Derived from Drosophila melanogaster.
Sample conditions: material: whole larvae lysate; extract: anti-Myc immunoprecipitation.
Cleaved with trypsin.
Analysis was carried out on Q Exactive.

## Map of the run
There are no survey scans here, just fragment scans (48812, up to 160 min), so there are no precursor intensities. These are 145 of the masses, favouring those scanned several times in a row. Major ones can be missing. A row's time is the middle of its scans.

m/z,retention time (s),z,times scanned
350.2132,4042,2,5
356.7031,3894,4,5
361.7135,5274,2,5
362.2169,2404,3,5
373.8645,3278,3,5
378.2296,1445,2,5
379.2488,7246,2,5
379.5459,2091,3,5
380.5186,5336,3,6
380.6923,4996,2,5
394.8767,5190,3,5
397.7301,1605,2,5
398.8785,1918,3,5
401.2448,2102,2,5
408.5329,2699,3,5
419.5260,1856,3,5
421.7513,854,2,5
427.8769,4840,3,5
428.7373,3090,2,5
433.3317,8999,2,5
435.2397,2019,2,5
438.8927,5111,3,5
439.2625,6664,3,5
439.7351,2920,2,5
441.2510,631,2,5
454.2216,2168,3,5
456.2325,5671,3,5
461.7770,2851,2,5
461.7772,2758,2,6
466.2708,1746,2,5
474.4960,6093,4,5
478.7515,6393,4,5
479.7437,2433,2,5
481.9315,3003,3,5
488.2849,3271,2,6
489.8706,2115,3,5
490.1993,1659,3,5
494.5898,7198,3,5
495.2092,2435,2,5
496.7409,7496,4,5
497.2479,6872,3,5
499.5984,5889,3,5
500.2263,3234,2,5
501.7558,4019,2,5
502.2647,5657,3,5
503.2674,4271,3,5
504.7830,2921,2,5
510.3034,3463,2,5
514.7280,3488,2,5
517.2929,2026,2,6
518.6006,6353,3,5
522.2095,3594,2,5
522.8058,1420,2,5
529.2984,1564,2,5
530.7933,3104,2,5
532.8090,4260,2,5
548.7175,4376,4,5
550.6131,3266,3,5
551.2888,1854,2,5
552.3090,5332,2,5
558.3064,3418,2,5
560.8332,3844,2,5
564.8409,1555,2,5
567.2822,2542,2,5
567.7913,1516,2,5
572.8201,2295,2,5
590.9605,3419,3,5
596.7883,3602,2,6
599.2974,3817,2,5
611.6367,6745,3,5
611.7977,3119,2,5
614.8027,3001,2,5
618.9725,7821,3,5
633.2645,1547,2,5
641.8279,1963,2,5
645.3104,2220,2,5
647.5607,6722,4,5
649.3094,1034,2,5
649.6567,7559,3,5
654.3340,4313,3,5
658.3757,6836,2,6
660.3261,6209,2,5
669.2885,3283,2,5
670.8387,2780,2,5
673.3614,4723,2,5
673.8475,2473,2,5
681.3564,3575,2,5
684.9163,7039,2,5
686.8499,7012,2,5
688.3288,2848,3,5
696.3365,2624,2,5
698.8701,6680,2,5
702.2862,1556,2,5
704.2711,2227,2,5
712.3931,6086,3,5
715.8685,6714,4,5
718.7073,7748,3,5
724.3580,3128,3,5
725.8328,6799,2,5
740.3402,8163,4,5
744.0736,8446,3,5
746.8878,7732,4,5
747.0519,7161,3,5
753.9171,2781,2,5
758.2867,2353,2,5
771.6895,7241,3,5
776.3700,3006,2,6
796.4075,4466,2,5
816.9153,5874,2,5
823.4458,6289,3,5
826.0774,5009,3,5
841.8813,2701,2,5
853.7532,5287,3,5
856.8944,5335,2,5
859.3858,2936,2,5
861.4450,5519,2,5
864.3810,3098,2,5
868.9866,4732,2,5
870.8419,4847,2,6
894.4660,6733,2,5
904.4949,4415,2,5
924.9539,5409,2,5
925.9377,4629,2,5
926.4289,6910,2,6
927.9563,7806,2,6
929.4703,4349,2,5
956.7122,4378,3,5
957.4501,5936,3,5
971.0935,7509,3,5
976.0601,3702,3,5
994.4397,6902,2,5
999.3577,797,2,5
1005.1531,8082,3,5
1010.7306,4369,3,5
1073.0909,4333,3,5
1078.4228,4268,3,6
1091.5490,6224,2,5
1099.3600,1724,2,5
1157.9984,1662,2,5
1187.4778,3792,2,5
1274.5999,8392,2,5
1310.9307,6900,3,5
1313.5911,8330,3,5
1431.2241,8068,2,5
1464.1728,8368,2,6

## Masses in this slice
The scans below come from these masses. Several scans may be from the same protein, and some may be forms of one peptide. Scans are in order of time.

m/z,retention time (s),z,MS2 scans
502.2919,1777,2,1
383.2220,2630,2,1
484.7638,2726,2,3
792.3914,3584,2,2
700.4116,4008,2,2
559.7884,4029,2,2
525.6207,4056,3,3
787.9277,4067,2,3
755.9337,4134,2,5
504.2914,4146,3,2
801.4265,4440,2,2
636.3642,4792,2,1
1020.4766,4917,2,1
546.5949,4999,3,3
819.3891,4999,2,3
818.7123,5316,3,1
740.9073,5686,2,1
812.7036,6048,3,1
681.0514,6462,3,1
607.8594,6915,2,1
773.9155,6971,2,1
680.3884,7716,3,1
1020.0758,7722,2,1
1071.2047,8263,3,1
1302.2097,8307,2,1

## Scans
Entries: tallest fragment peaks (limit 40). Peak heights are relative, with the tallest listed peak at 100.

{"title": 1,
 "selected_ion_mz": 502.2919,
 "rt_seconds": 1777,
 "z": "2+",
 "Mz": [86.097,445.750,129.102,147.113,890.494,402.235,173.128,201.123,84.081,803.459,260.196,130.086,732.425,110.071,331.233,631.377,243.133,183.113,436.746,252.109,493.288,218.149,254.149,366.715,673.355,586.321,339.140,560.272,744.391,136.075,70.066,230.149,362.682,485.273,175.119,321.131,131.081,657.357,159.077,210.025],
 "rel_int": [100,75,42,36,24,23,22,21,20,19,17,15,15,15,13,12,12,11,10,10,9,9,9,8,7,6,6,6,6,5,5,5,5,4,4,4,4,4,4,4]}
Best match: ISATKGDLAK, probability 99%
Protein: Eukaryotic translation initiation factor 2 subunit 3 (eIF2gamma, Q24208)
Annotation:
86.097  Imm-L/I
445.750  y(9)++
129.102  y(1)-H2O
147.113  y(1)
890.494  y(9)
402.235  y(8)++
173.128  a(2)
201.123  b(2)
84.081  Imm-K-NH3
803.459  y(8)
130.086  y(1)-NH3
732.425  y(7)
331.233  y(3)
631.377  y(6)
183.113  b(2)-H2O
436.746  y(9)-H2O++
493.288  p-H2O++
218.149  y(2)
254.149  b(3)-H2O
366.715  y(7)++
673.355  b(7)
230.149  int. TK
485.273  y(5)-H2O
131.081  int. SA-CO
159.077  int. SA

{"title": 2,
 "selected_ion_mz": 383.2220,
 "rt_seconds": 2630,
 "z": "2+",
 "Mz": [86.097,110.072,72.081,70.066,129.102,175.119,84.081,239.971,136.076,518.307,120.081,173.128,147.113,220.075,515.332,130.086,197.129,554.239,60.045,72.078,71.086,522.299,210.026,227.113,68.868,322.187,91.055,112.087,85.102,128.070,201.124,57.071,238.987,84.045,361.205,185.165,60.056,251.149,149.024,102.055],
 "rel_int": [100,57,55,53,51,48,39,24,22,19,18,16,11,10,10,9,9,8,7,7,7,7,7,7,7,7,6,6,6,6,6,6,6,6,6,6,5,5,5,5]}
Best match: unknown

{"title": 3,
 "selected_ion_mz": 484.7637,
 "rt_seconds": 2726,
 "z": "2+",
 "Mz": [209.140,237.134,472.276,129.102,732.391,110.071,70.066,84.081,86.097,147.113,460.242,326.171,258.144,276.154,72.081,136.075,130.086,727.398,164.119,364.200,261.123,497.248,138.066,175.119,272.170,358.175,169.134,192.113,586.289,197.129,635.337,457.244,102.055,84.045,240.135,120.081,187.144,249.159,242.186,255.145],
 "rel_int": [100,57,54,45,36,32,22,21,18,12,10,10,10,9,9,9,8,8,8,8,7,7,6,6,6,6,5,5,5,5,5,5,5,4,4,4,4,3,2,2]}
Best match: HVPYPVEK, probability 99%
Protein: RH04334p (Vajk2, Q8SZM2)
Annotation:
209.140  a(2)
237.134  b(2)
472.276  y(4)
129.102  y(1)-H2O
732.391  y(6)
110.071  Imm-H
70.066  Imm-P
84.081  Imm-K-NH3
147.113  y(1)
326.171  int. PVE
258.144  y(2)-H2O
276.154  y(2)
72.081  Imm-V
136.075  Imm-Y
130.086  y(1)-NH3
261.123  int. PY
497.248  b(4)
358.175  int. PYP
169.134  int. VP-CO
586.289  int. PYPVE
197.129  int. VP
635.337  y(5)
457.244  int. VPYP
102.055  Imm-E
84.045  Imm-E-H2O

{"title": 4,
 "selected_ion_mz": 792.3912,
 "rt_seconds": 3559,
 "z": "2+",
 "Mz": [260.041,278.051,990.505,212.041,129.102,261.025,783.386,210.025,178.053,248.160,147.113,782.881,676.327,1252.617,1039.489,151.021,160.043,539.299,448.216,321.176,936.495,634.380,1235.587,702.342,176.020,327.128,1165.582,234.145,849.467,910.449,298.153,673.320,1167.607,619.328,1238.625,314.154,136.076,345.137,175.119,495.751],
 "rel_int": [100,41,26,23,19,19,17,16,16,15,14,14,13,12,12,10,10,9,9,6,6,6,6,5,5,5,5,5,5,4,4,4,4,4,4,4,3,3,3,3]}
Best match: ESQAKEQYEEITK via the M+1 peak, probability 90%
Protein: Eukaryotic translation initiation factor 2 subunit 3 (eIF2gamma, Q24208)
Annotation:
129.102  y(1)-H2O
783.386  p-H2O++ isotope
248.160  y(2)
147.113  y(1)
782.881  p-H2O++
1039.489  y(8)
327.128  b(3)-H2O
910.449  y(7)
673.320  b(6)
619.328  y(5)
1238.625  y(10)
136.076  Imm-Y
345.137  b(3)

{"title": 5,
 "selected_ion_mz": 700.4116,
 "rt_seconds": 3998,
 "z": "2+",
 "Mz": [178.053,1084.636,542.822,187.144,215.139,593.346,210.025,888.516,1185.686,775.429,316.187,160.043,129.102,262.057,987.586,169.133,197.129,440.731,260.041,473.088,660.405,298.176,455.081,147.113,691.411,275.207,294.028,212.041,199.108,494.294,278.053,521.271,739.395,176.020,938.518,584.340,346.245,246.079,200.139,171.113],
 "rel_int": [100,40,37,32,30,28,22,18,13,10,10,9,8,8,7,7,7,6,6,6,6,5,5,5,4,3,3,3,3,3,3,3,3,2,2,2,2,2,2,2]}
Best match: TITPVLDSQVAKK, probability 99%
Protein: Eukaryotic translation initiation factor 2 subunit 3 (eIF2gamma, Q24208)
Annotation:
1084.636  y(10)
542.822  y(10)++
187.144  a(2)
215.139  b(2)
593.346  y(11)++
888.516  y(8)
1185.686  y(11)
775.429  y(7)
316.187  b(3)
129.102  y(1)-H2O
987.586  y(9)
197.129  b(2)-H2O
660.405  y(6)
298.176  b(3)-H2O
147.113  y(1)
691.411  p-H2O++
275.207  y(2)
199.108  int. TP
494.294  y(9)++
584.340  y(11)-H2O++
346.245  y(3)
200.139  int. AK
171.113  int. VA

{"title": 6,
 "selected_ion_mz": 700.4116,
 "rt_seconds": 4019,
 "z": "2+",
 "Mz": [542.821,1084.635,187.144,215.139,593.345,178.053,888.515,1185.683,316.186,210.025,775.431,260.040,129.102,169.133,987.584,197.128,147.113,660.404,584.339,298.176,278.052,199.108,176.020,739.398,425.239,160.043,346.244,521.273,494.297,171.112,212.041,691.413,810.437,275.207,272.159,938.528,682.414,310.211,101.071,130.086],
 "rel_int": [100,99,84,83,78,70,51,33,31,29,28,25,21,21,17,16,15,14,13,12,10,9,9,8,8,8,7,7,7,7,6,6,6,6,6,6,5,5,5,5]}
The same precursor as scan 5 and at about the same time. The peaks in common include scan 5's y(7), y(8), y(9), y(9)++, y(10), y(10)++, y(11) and y(11)++.
Best match: TITPVLDSQVAKK, probability 99%
Protein: Eukaryotic translation initiation factor 2 subunit 3 (eIF2gamma, Q24208)
Annotation:
542.821  y(10)++
1084.635  y(10)
187.144  a(2)
215.139  b(2)
593.345  y(11)++
888.515  y(8)
1185.683  y(11)
316.186  b(3)
775.431  y(7)
129.102  y(1)-H2O
987.584  y(9)
197.128  b(2)-H2O
147.113  y(1)
660.404  y(6)
584.339  y(11)-H2O++
298.176  b(3)-H2O
199.108  int. TP
425.239  int. PVLD
346.244  y(3)
494.297  y(9)++
171.112  int. VA
275.207  y(2)
310.211  int. PVL
101.071  Imm-Q
130.086  y(1)-NH3

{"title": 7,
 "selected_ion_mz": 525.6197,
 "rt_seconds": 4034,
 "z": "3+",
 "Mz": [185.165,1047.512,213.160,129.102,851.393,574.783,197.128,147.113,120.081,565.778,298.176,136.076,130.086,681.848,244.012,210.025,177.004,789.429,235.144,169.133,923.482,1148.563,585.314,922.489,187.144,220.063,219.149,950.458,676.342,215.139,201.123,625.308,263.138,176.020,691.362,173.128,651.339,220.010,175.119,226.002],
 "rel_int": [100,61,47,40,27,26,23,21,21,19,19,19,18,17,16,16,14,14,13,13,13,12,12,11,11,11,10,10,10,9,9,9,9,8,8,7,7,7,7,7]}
Best match: IVLTTPVC[Carbamidomethyl]TEKGEK, probability 99%
Protein: Eukaryotic translation initiation factor 2 subunit 3 (eIF2gamma, Q24208)
Annotation:
185.165  a(2)
1047.512  y(9)
213.160  b(2)
129.102  y(1)-H2O
851.393  y(7)
574.783  y(10)++
197.128  int. PV
147.113  y(1)
565.778  y(10)-H2O++
298.176  int. TPV
130.086  y(1)-NH3
681.848  y(12)++
169.133  int. PV-CO
1148.563  y(10)
187.144  int. LT-CO
950.458  y(8)
215.139  int. LT
625.308  y(11)++
691.362  y(6)

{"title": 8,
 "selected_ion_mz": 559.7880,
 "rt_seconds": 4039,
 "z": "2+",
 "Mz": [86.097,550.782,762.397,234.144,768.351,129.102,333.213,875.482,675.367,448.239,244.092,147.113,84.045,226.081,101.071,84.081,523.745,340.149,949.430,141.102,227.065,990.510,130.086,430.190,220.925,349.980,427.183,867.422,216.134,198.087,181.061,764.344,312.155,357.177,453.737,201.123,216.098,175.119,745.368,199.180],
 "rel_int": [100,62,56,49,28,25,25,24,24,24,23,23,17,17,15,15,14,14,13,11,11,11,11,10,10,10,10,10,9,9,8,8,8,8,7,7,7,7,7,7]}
Best match: QDLSNLDVSK, probability 99%
Protein: Eukaryotic translation initiation factor 2 subunit 3 (eIF2gamma, Q24208) (or a close relative)
Annotation:
86.097  Imm-L/I
550.782  p-H2O++
762.397  y(7)
234.144  y(2)
768.351  b(7)-H2O
129.102  y(1)-H2O
333.213  y(3)
875.482  y(8)
675.367  y(6)
448.239  y(4)
244.092  b(2)
147.113  y(1)
84.045  Imm-Q-NH3
226.081  b(2)-H2O
101.071  a(1)
84.081  Imm-K-NH3
340.149  b(3)-NH3
227.065  b(2)-NH3
990.510  y(9)
130.086  y(1)-NH3
430.190  int. DLSN
427.183  b(4)-NH3
867.422  b(8)-H2O
216.134  y(2)-H2O
357.177  b(3)
201.123  int. LS
216.098  a(2)
745.368  y(7)-NH3

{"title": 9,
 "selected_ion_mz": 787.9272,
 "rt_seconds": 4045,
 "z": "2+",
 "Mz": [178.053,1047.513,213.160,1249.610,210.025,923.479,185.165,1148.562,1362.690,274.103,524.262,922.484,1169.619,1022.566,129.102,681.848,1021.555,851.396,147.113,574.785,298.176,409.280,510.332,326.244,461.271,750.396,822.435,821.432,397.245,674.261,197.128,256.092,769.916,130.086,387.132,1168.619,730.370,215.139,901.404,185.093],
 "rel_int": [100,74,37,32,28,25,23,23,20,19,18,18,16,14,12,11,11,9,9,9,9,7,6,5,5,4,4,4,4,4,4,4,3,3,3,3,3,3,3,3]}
Same neutral mass as scan 7, at another charge and at about the same time. Recurring here: that scan's b(2), y(1), y(7), y(9), y(10), y(10)++ and y(12)++.
Best match: IVLTTPVC[Carbamidomethyl]TEKGEK, probability 99%
Protein: Eukaryotic translation initiation factor 2 subunit 3 (eIF2gamma, Q24208)
Annotation:
1047.513  y(9)
213.160  b(2)
1249.610  y(11)
185.165  a(2)
1148.562  y(10)
1362.690  y(12)
524.262  y(9)++
129.102  y(1)-H2O
681.848  y(12)++
851.396  y(7)
147.113  y(1)
574.785  y(10)++
298.176  int. TPV
409.280  b(4)-H2O
510.332  b(5)-H2O
326.244  b(3)
461.271  y(4)
197.128  int. PV
130.086  y(1)-NH3
215.139  int. LT
Another precursor seems to contribute: DGTMFVTASKDTTAK, charge 2, m/z 786.88; its peaks: b(3) 274.103, y(7) 750.396, y(8) 821.432, y(9) 922.484, y(10) 1021.555, y(11) 1168.619

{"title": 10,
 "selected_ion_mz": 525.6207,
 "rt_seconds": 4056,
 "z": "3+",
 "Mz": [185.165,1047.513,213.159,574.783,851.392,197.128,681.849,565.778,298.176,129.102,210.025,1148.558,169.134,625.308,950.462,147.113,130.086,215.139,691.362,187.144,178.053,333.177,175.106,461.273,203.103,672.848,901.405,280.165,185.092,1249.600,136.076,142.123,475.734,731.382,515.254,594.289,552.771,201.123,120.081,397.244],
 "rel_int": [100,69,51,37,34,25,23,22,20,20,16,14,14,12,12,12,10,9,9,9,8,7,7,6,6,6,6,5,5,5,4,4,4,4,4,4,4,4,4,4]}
Same neutral mass as scan 9, at another charge and at about the same time. Recurring here: scan 9's y(1), y(4), y(7), y(9), y(10), y(10)++, y(11) and y(12)++.
Best match: IVLTTPVC[Carbamidomethyl]TEKGEK, probability 99%
Protein: Eukaryotic translation initiation factor 2 subunit 3 (eIF2gamma, Q24208)
Annotation:
185.165  a(2)
1047.513  y(9)
213.159  b(2)
574.783  y(10)++
851.392  y(7)
197.128  int. PV
681.849  y(12)++
565.778  y(10)-H2O++
298.176  int. TPV
129.102  y(1)-H2O
1148.558  y(10)
169.134  int. PV-CO
625.308  y(11)++
950.462  y(8)
147.113  y(1)
130.086  y(1)-NH3
215.139  int. LT
691.362  y(6)
187.144  int. LT-CO
333.177  y(3)
175.106  int. TT-CO
461.273  y(4)
203.103  int. TT
672.848  y(12)-H2O++
280.165  int. TPV-H2O
185.092  int. TT-H2O
1249.600  y(11)
475.734  y(8)++
731.382  y(13)++
515.254  y(9)-H2O++

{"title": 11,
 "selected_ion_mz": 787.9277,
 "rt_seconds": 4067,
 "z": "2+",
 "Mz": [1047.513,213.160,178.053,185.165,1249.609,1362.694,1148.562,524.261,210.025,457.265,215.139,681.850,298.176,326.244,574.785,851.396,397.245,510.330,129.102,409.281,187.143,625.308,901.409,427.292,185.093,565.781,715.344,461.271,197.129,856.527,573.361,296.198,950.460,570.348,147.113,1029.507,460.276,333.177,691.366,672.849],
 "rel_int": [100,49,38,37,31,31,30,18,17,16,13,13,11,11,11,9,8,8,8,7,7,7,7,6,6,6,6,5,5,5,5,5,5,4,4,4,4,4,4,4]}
Same neutral mass as scan 10, at another charge and at about the same time. Recurring here: that scan's y(7), y(8), y(9), y(10), y(10)++, y(11), y(11)++ and y(12)++.
Best match: IVLTTPVC[Carbamidomethyl]TEKGEK, probability 99%
Protein: Eukaryotic translation initiation factor 2 subunit 3 (eIF2gamma, Q24208)
Annotation:
1047.513  y(9)
213.160  b(2)
185.165  a(2)
1249.609  y(11)
1362.694  y(12)
1148.562  y(10)
524.261  y(9)++
215.139  int. LT
681.850  y(12)++
298.176  int. TPV
326.244  b(3)
574.785  y(10)++
851.396  y(7)
510.330  b(5)-H2O
129.102  y(1)-H2O
409.281  b(4)-H2O
187.143  int. LT-CO
625.308  y(11)++
427.292  b(4)
565.781  y(10)-H2O++
715.344  int. PVC[Carbamidomethyl]TEK
461.271  y(4)
197.129  int. PV
950.460  y(8)
147.113  y(1)
1029.507  y(9)-H2O
333.177  y(3)
691.366  y(6)
672.849  y(12)-H2O++

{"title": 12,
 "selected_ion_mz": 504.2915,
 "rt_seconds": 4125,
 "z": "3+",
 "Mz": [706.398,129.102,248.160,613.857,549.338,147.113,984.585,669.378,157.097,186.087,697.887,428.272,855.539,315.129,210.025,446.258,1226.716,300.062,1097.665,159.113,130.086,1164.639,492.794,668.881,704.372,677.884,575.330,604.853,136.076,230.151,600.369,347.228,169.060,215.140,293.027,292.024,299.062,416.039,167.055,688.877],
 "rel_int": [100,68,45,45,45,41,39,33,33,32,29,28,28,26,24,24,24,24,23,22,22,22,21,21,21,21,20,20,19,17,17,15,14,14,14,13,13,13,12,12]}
Best match: VGQEIEVRPGVVTK, probability 99%
Protein: Eukaryotic translation initiation factor 2 subunit 3 (eIF2gamma, Q24208)
Annotation:
706.398  y(13)++
129.102  a(2)
248.160  y(2)
613.857  y(11)++
549.338  y(10)++
147.113  y(1)
984.585  y(9)
669.378  y(12)-NH3++
157.097  b(2)
186.087  int. GQ
697.887  y(13)-NH3++
428.272  y(8)++
855.539  y(8)
315.129  int. GQE
1226.716  y(11)
1097.665  y(10)
130.086  y(1)-NH3
1164.639  b(11)
492.794  y(9)++
668.881  y(12)-H2O++
677.884  y(12)++
604.853  y(11)-H2O++
230.151  y(2)-H2O
600.369  y(6)
347.228  y(3)
215.140  y(4)-NH3++

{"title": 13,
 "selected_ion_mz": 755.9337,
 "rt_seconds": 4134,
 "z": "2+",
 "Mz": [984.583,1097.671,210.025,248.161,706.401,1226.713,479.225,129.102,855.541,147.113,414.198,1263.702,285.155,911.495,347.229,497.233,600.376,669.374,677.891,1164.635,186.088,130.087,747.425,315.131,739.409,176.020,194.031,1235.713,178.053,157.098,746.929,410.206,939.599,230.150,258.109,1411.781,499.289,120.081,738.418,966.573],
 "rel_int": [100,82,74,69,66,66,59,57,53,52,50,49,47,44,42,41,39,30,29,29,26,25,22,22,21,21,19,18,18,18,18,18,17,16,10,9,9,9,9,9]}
The same neutral mass as scan 12, at another charge and at about the same time. The peaks in common include scan 12's y(3), y(6), y(8), y(9), y(10), y(11), y(12)++ and y(13)++.
Best match: VGQEIEVRPGVVTK, probability 99%
Protein: Eukaryotic translation initiation factor 2 subunit 3 (eIF2gamma, Q24208)
Annotation:
984.583  y(9)
1097.671  y(10)
248.161  y(2)
706.401  y(13)++
1226.713  y(11)
129.102  a(2)
855.541  y(8)
147.113  y(1)
414.198  b(4)
1263.702  b(12)
285.155  b(3)
911.495  b(8)
347.229  y(3)
600.376  y(6)
669.374  y(12)-NH3++
677.891  y(12)++
1164.635  b(11)
186.088  int. GQ
130.087  y(1)-NH3
747.425  p-NH3++
315.131  int. GQE
1235.713  a(12)
157.098  b(2)
746.929  p-H2O++
230.150  y(2)-H2O
258.109  int. QE
1411.781  y(13)
966.573  y(9)-H2O

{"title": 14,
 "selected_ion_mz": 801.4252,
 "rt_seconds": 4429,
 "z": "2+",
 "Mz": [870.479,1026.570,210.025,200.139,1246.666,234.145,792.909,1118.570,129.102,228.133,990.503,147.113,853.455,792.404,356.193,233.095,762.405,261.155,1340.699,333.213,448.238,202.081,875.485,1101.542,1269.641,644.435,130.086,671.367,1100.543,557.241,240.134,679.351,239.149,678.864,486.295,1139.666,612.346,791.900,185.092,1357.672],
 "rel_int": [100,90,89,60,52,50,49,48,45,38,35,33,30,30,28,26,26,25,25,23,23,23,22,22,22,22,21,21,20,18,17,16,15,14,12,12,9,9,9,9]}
Relative to scan 8, this peptide measures about 483.27 Da heavier. Shared peaks include that scan's y(1), y(2), y(3), y(4), y(7), y(8) and y(9).
Best match: NLQKQDLSNLDVSK, probability 99%
Protein: Eukaryotic translation initiation factor 2 subunit 3 (eIF2gamma, Q24208) (or a close relative)
Annotation:
200.139  a(2)
1246.666  y(11)
234.145  y(2)
792.909  p-NH3++
1118.570  y(10)
129.102  y(1)-H2O
228.133  b(2)
990.503  y(9)
147.113  y(1)
356.193  b(3)
762.405  y(7)
333.213  y(3)
448.238  y(4)
202.081  int. SN
875.485  y(8)
1101.542  y(10)-NH3
1269.641  b(11)
130.086  y(1)-NH3
679.351  y(12)-NH3++
678.864  y(12)-H2O++
612.346  b(5)

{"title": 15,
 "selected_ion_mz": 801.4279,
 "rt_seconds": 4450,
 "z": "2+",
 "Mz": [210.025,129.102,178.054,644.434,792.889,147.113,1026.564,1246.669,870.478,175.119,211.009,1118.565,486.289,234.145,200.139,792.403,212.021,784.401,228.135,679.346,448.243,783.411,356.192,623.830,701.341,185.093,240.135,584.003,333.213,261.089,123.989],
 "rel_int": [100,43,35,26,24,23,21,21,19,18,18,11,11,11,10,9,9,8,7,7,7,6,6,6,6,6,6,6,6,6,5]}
Same precursor as scan 14 and at about the same time. The peaks in common include scan 14's b(2), b(3), y(1), y(2), y(3), y(4), y(10) and y(11).
Best match: NLQKQDLSNLDVSK, probability 99%
Protein: Eukaryotic translation initiation factor 2 subunit 3 (eIF2gamma, Q24208) (or a close relative)
Annotation:
129.102  y(1)-H2O
147.113  y(1)
1246.669  y(11)
1118.565  y(10)
234.145  y(2)
200.139  a(2)
228.135  b(2)
679.346  y(12)-NH3++
448.243  y(4)
356.192  b(3)
623.830  y(11)++
333.213  y(3)

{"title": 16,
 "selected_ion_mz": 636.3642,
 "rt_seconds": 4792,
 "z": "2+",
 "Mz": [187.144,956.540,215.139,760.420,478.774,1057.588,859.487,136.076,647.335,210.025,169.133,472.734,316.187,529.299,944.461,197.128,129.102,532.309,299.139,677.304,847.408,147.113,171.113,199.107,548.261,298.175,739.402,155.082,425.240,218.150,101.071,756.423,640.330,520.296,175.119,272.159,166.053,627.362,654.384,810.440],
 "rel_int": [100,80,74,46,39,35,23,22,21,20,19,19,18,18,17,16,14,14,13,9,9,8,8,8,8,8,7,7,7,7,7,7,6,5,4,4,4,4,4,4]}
Compared with scan 5, the neutral mass is about 128.09 Da lighter. Recurring here: that scan's b(2), b(3) and y(1). Moved by the same mass: that scan's y(3) to 218.150 (y(2) here), y(6) to 532.309 (y(5) here), y(7) to 647.335 (y(6) here), y(8) to 760.420 (y(7) here), y(9) to 859.487 (y(8) here).
Best match: TITPVLDSQVAK, probability 99%
Protein: Eukaryotic translation initiation factor 2 subunit 3 (eIF2gamma, Q24208)
Annotation:
187.144  a(2)
956.540  y(9)
215.139  b(2)
760.420  y(7)
478.774  y(9)++
1057.588  y(10)
859.487  y(8)
647.335  y(6)
316.187  b(3)
529.299  y(10)++
197.128  b(2)-H2O
129.102  y(1)-H2O
532.309  y(5)
147.113  y(1)
171.113  int. VA
199.107  int. TP
298.175  b(3)-H2O
425.240  int. PVLD
218.150  y(2)
101.071  Imm-Q
640.330  int. PVLDSQ
520.296  y(10)-H2O++
627.362  p-H2O++

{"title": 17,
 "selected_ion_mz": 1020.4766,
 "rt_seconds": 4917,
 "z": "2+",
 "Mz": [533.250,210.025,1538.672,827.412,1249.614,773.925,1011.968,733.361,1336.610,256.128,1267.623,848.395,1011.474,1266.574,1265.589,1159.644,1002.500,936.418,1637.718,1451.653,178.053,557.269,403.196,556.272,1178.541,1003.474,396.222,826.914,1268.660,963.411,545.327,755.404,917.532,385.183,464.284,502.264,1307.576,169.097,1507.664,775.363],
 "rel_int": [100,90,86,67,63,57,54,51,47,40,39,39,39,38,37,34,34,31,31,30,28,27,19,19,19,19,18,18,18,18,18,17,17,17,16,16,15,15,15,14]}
Best match: PASFVSDASSKDDSLPC[Carbamidomethyl]TR, probability 99%
Protein: Eukaryotic translation initiation factor 2 subunit 3 (eIF2gamma, Q24208)
Annotation:
533.250  y(4)
1538.672  y(14)
1011.968  p-NH3++
733.361  y(6)
1336.610  y(12)
256.128  b(3)
848.395  y(7)
1011.474  p-H2O++
1265.589  y(11)
936.418  y(17)++
1637.718  y(15)
1451.653  y(13)
403.196  b(4)
1178.541  y(10)
963.411  y(8)
385.183  b(4)-H2O
502.264  b(5)
1307.576  b(13)
169.097  b(2)
1507.664  b(15)
775.363  b(8)

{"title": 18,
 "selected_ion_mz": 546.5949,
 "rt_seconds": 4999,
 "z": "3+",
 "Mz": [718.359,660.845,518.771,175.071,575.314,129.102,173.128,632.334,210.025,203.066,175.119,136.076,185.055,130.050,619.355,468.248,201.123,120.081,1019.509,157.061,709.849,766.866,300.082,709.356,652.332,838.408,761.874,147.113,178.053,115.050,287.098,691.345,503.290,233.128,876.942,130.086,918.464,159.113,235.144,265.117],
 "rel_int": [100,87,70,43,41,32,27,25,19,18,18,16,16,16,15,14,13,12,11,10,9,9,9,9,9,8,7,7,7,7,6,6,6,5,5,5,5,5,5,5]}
Best match: DSDGNITC[Carbamidomethyl]RPIFSR, probability 99%
Protein: Eukaryotic translation initiation factor 2 subunit 3 (eIF2gamma, Q24208)
Annotation:
718.359  y(12)++
660.845  y(11)++
518.771  y(8)++
175.071  a(2)
575.314  y(9)++
632.334  y(10)++
203.066  b(2)
175.119  y(1)
185.055  b(2)-H2O
619.355  y(5)
468.248  y(7)++
120.081  Imm-F
1019.509  y(8)-NH3
709.849  y(12)-NH3++
300.082  b(3)-H2O
709.356  y(12)-H2O++
652.332  y(11)-NH3++
761.874  y(13)++
287.098  int. DGN
918.464  y(7)-NH3

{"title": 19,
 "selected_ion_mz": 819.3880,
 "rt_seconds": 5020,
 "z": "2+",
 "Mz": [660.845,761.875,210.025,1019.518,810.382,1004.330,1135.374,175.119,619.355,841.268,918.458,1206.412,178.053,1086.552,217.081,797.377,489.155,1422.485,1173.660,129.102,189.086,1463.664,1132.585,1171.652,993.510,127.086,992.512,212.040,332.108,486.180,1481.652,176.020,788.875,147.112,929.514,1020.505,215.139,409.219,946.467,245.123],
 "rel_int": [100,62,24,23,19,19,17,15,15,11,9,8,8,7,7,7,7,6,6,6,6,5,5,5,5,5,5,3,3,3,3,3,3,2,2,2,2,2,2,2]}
The same neutral mass as scan 18, at another charge and at about the same time. Shared peaks include scan 18's y(1), y(5), y(11)++ and y(13)++.
Best match: DSDGNITC[Carbamidomethyl]RPIFSR, probability 90%
Protein: Eukaryotic translation initiation factor 2 subunit 3 (eIF2gamma, Q24208)
Annotation:
660.845  y(11)++
761.875  y(13)++
1019.518  y(8)-NH3
810.382  p-H2O++
175.119  y(1)
619.355  y(5)
918.458  y(7)-NH3
489.155  b(5)
1463.664  b(13)
1132.585  y(9)-NH3
215.139  int. IT
409.219  y(3)
245.123  y(2)-NH3

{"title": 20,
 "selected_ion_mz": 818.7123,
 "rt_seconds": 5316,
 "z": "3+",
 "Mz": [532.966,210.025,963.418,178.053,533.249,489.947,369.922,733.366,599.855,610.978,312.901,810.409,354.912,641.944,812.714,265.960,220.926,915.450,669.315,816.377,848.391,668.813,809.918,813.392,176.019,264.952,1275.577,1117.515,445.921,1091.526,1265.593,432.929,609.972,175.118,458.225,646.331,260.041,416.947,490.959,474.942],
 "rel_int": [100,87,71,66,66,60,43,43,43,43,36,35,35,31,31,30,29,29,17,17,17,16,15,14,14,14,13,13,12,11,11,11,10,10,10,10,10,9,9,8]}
Best match: C[Carbamidomethyl]PRPASFVSDASSKDDSLPC[Carbamidomethyl]TR via the M+1 peak, probability 99%
Protein: Eukaryotic translation initiation factor 2 subunit 3 (eIF2gamma, Q24208)
Annotation:
963.418  y(8)
533.249  y(4)
733.366  y(6)
812.714  p-NH3+++
915.450  b(8)
669.315  b(6)
816.377  b(7)
848.391  y(7)
668.813  y(12)++
1275.577  b(12)
1117.515  b(10)
1091.526  y(9)
1265.593  y(11)
175.118  y(1)
458.225  b(8)++
646.331  y(5)

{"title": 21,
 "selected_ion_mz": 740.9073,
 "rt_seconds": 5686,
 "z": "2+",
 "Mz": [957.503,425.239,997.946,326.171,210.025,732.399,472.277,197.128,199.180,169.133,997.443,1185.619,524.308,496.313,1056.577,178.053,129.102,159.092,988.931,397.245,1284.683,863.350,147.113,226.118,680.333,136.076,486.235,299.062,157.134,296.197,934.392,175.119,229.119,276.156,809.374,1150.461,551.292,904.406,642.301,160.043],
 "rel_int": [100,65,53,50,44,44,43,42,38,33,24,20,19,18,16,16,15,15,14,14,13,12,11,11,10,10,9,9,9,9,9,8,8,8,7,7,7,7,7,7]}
Best match: VPVEVPQPYPVEK, probability 99%
Protein: RH04334p (Vajk2, Q8SZM2)
Annotation:
957.503  y(8)
425.239  b(4)
326.171  int. PVE
732.399  y(6)
472.277  y(4)
197.128  b(2)
169.133  a(2)
1185.619  y(10)
524.308  b(5)
496.313  a(5)
1056.577  y(9)
129.102  y(1)-H2O
397.245  a(4)
1284.683  y(11)
147.113  y(1)
226.118  int. PQ
136.076  Imm-Y
486.235  int. PQPY
296.197  b(3)
229.119  int. VE
276.156  y(2)

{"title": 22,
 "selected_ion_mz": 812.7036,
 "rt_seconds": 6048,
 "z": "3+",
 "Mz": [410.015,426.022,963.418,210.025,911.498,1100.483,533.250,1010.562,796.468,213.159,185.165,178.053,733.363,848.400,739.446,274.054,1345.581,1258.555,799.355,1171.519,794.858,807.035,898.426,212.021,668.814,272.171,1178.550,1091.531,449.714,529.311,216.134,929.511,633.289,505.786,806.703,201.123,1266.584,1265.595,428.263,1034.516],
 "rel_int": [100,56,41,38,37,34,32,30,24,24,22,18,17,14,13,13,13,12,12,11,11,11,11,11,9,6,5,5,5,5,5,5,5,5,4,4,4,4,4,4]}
Best match: C[Pyro-carbamidomethyl]PRPASFVSDASSKDDSLPC[Carbamidomethyl]TR, probability 35%; alternatively another sequence or form, probability 65%
Protein: Eukaryotic translation initiation factor 2 subunit 3 (eIF2gamma, Q24208), if the peptide is right
Annotation:
963.418  y(8)
1100.483  b(10)
533.250  y(4)
733.363  y(6)
848.400  y(7)
1345.581  b(13)
1258.555  b(12)
799.355  b(7)
1171.519  b(11)
794.858  b(15)++
807.035  p-NH3+++
898.426  b(8)
668.814  y(12)++
1178.550  y(10)
1091.531  y(9)
449.714  b(8)++
633.289  y(11)++
806.703  p-H2O+++
1265.595  y(11)

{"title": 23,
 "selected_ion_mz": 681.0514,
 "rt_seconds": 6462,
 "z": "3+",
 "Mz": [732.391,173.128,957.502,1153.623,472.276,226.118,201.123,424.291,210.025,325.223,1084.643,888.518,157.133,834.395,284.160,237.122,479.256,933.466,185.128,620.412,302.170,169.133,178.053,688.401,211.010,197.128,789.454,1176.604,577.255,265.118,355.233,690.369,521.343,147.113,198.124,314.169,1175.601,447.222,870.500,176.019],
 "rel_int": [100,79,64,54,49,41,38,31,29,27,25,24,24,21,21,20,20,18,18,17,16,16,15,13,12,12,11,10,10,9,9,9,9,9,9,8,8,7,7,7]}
Best match: TVTYPVKVPVPQPYPVEK, probability 90%
Protein: RH04334p (Vajk2, Q8SZM2)
Annotation:
732.391  y(6)
173.128  a(2)
957.502  y(8)
1153.623  y(10)
472.276  y(4)
226.118  int. PQ
201.123  b(2)
424.291  int. PVKV
325.223  int. PVK
1084.643  b(10)
888.518  b(8)
284.160  b(3)-H2O
237.122  int. TY-CO
479.256  y(8)++
620.412  int. PVKVPV
302.170  b(3)
169.133  int. PV-CO
197.128  int. PV
789.454  b(7)
265.118  int. TY
521.343  int. PVKVP
147.113  y(1)
198.124  int. PQ-CO
447.222  b(4)-H2O

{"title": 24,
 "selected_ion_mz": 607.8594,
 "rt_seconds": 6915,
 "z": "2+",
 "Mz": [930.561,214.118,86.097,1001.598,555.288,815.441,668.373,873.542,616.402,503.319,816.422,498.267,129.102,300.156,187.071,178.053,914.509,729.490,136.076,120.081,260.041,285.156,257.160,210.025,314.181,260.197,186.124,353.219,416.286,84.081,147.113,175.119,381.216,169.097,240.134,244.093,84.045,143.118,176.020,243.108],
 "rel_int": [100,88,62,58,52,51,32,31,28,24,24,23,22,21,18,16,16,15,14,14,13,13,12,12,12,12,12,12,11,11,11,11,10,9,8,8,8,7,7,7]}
Best match: GGVAGGSILSGVLK, probability 99%
Protein: Eukaryotic translation initiation factor 2 subunit 3 (eIF2gamma, Q24208)
Annotation:
930.561  y(10)
214.118  b(3)
86.097  Imm-L/I
1001.598  y(11)
873.542  y(9)
616.402  y(6)
503.319  y(5)
129.102  y(1)-H2O
729.490  y(7)
285.156  b(4)
257.160  a(4)
260.197  y(2)
186.124  a(3)
416.286  y(4)
84.081  Imm-K-NH3
147.113  y(1)

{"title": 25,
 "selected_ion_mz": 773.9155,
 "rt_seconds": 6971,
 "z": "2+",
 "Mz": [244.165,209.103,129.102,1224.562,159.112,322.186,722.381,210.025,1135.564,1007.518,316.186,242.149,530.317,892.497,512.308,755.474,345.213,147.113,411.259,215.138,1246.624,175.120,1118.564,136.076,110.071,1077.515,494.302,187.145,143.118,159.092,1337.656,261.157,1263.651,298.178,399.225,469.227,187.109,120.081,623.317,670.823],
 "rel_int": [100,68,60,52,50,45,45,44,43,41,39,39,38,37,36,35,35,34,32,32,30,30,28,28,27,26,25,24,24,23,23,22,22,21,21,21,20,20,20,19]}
Best match: GIIQQDGLGFSGLNK, probability 99%
Protein: Mitochondrial 2-oxodicarboxylate carrier (Dmel\CG5254, Q9V3T2)
Annotation:
129.102  y(1)-H2O
722.381  y(7)
1135.564  y(11)
1007.518  y(10)
892.497  y(9)
147.113  y(1)
1246.624  y(12)-NH3
1118.564  y(11)-NH3
143.118  a(2)
261.157  y(2)
1263.651  y(12)
120.081  Imm-F
623.317  y(12)-H2O++

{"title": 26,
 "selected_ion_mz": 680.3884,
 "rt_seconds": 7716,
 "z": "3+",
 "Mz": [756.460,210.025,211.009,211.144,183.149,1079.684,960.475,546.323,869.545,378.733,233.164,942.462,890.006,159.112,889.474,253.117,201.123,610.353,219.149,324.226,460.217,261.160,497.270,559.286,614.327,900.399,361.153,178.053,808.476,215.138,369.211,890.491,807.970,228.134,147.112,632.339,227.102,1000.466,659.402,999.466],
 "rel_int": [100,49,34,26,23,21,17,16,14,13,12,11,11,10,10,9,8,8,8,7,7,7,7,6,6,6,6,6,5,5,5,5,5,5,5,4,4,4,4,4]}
Best match: FVQGTVAEGAPIIPISAQLK, probability 90%
Protein: Eukaryotic translation initiation factor 2 subunit 3 (eIF2gamma, Q24208)
Annotation:
756.460  y(7)
211.144  int. PI
183.149  int. PI-CO
1079.684  y(10)
960.475  b(10)
546.323  y(5)
869.545  y(8)
378.733  y(7)++
942.462  b(10)-H2O
201.123  int. TV
610.353  int. PISAQL
219.149  a(2)
324.226  int. PII
497.270  int. PISAQ
614.327  b(6)-H2O
369.211  int. PISA
228.134  int. VQ
147.112  y(1)
632.339  b(6)
659.402  y(6)

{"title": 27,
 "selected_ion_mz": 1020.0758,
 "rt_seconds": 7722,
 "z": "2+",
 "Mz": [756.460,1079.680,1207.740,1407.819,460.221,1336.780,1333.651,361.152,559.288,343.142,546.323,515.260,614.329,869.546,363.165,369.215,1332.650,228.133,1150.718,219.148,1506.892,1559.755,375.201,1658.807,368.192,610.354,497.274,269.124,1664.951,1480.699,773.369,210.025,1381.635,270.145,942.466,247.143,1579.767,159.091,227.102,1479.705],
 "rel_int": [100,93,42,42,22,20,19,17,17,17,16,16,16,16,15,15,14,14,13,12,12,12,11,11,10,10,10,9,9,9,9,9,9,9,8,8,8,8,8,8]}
Same neutral mass as scan 26, at another charge and at about the same time. Recurring here: scan 26's y(5), y(7), y(8) and y(10).
Best match: FVQGTVAEGAPIIPISAQLK, probability 99%
Protein: Eukaryotic translation initiation factor 2 subunit 3 (eIF2gamma, Q24208)
Annotation:
756.460  y(7)
1079.680  y(10)
1207.740  y(12)
1407.819  y(14)
1336.780  y(13)
546.323  y(5)
515.260  b(5)-H2O
614.329  b(6)-H2O
869.546  y(8)
369.215  int. PISA
228.133  int. VQ
1150.718  y(11)
219.148  a(2)
1506.892  y(15)
375.201  b(3)
610.354  int. PISAQL
497.274  int. PISAQ
1664.951  y(17)
942.466  b(10)-H2O
247.143  b(2)

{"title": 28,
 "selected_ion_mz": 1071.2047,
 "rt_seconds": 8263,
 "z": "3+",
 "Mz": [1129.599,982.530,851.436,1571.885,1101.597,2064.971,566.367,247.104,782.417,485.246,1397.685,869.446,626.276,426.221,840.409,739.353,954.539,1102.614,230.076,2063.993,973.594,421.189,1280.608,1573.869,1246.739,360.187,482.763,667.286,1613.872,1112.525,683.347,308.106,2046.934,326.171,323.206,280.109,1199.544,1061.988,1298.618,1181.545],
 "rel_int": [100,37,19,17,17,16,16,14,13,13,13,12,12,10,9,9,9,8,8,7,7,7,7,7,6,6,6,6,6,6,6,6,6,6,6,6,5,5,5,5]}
Best match: no reliable match

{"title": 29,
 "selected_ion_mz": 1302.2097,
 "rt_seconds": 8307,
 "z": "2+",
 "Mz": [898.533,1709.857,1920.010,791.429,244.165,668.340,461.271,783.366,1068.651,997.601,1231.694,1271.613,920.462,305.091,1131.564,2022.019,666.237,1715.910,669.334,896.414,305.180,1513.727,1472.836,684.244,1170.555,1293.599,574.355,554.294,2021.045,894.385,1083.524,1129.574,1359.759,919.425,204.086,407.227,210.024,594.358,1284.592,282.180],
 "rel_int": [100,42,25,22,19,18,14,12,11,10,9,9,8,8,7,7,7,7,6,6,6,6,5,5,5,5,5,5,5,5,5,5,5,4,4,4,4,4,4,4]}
Best match: IVSLFAEQNELQYAVPGGLIGVGTK, probability 90%
Protein: Eukaryotic translation initiation factor 2 subunit 3 (eIF2gamma, Q24208)
Annotation:
898.533  y(10)
461.271  y(5)
1068.651  y(12)
997.601  y(11)
1231.694  y(13)
1131.564  b(10)
1715.910  y(17)
305.180  y(3)
1472.836  y(15)
574.355  y(6)
1359.759  y(14)
282.180  b(3)-H2O
Another precursor seems to contribute: SGC[Carbamidomethyl]MFTPIPVELTSYEPETFGLK, charge 2, m/z 1302.12; its peaks: b(3) 305.091, b(6) 684.244, y(7) 791.429, b(8) 894.385, y(11) 1271.613, y(15) 1709.857, y(18) 2021.045

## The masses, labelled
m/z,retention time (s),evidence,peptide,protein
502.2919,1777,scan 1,ISATKGDLAK,eIF2gamma
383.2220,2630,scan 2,unknown,-
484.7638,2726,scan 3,HVPYPVEK,Vajk2
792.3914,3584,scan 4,ESQAKEQYEEITK via the M+1 peak,eIF2gamma
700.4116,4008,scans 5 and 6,TITPVLDSQVAKK,eIF2gamma
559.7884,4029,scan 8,QDLSNLDVSK,eIF2gamma (or a close relative)
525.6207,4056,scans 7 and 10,IVLTTPVC[Carbamidomethyl]TEKGEK,eIF2gamma
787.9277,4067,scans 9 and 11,IVLTTPVC[Carbamidomethyl]TEKGEK,eIF2gamma
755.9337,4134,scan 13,VGQEIEVRPGVVTK,eIF2gamma
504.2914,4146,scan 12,VGQEIEVRPGVVTK,eIF2gamma
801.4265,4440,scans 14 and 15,NLQKQDLSNLDVSK,eIF2gamma (or a close relative)
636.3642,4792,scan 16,TITPVLDSQVAK,eIF2gamma
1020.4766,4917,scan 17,PASFVSDASSKDDSLPC[Carbamidomethyl]TR,eIF2gamma
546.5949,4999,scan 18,DSDGNITC[Carbamidomethyl]RPIFSR,eIF2gamma
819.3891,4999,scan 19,DSDGNITC[Carbamidomethyl]RPIFSR,eIF2gamma
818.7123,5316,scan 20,C[Carbamidomethyl]PRPASFVSDASSKDDSLPC[Carbamidomethyl]TR via the M+1 peak,eIF2gamma
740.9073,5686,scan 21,VPVEVPQPYPVEK,Vajk2
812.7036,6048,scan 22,C[Pyro-carbamidomethyl]PRPASFVSDASSKDDSLPC[Carbamidomethyl]TR (only a guess),"eIF2gamma, if the peptide is right"
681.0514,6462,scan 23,TVTYPVKVPVPQPYPVEK,Vajk2
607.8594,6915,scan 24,GGVAGGSILSGVLK,eIF2gamma
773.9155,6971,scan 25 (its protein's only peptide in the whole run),GIIQQDGLGFSGLNK,Mitochondrial 2-oxodicarboxylate carrier (Q9V3T2) (rests on one peptide)
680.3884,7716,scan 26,FVQGTVAEGAPIIPISAQLK,eIF2gamma
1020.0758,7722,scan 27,FVQGTVAEGAPIIPISAQLK,eIF2gamma
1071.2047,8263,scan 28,unknown,-
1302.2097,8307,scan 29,IVSLFAEQNELQYAVPGGLIGVGTK,eIF2gamma

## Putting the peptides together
- Scans 1, 4, 5, 6, 7, 8, 9, 10, 11, 12, 13, 14, 15, 16, 17, 18, 19, 20, 24, 26, 27 and 29: 14 peptides of Eukaryotic translation initiation factor 2 subunit 3 (eIF2gamma, Q24208). These scans cover residues 13-26, 95-116, 196-228, 275-341, 416-439 and 463-475 of its 475 residues. 2 of the peptides could also come from a close relative. Scan 22 may belong here too.
- Scans 3, 21 and 23: 3 peptides of RH04334p (Vajk2, Q8SZM2). These scans cover residues 99-124 and 136-148 of its 270 residues.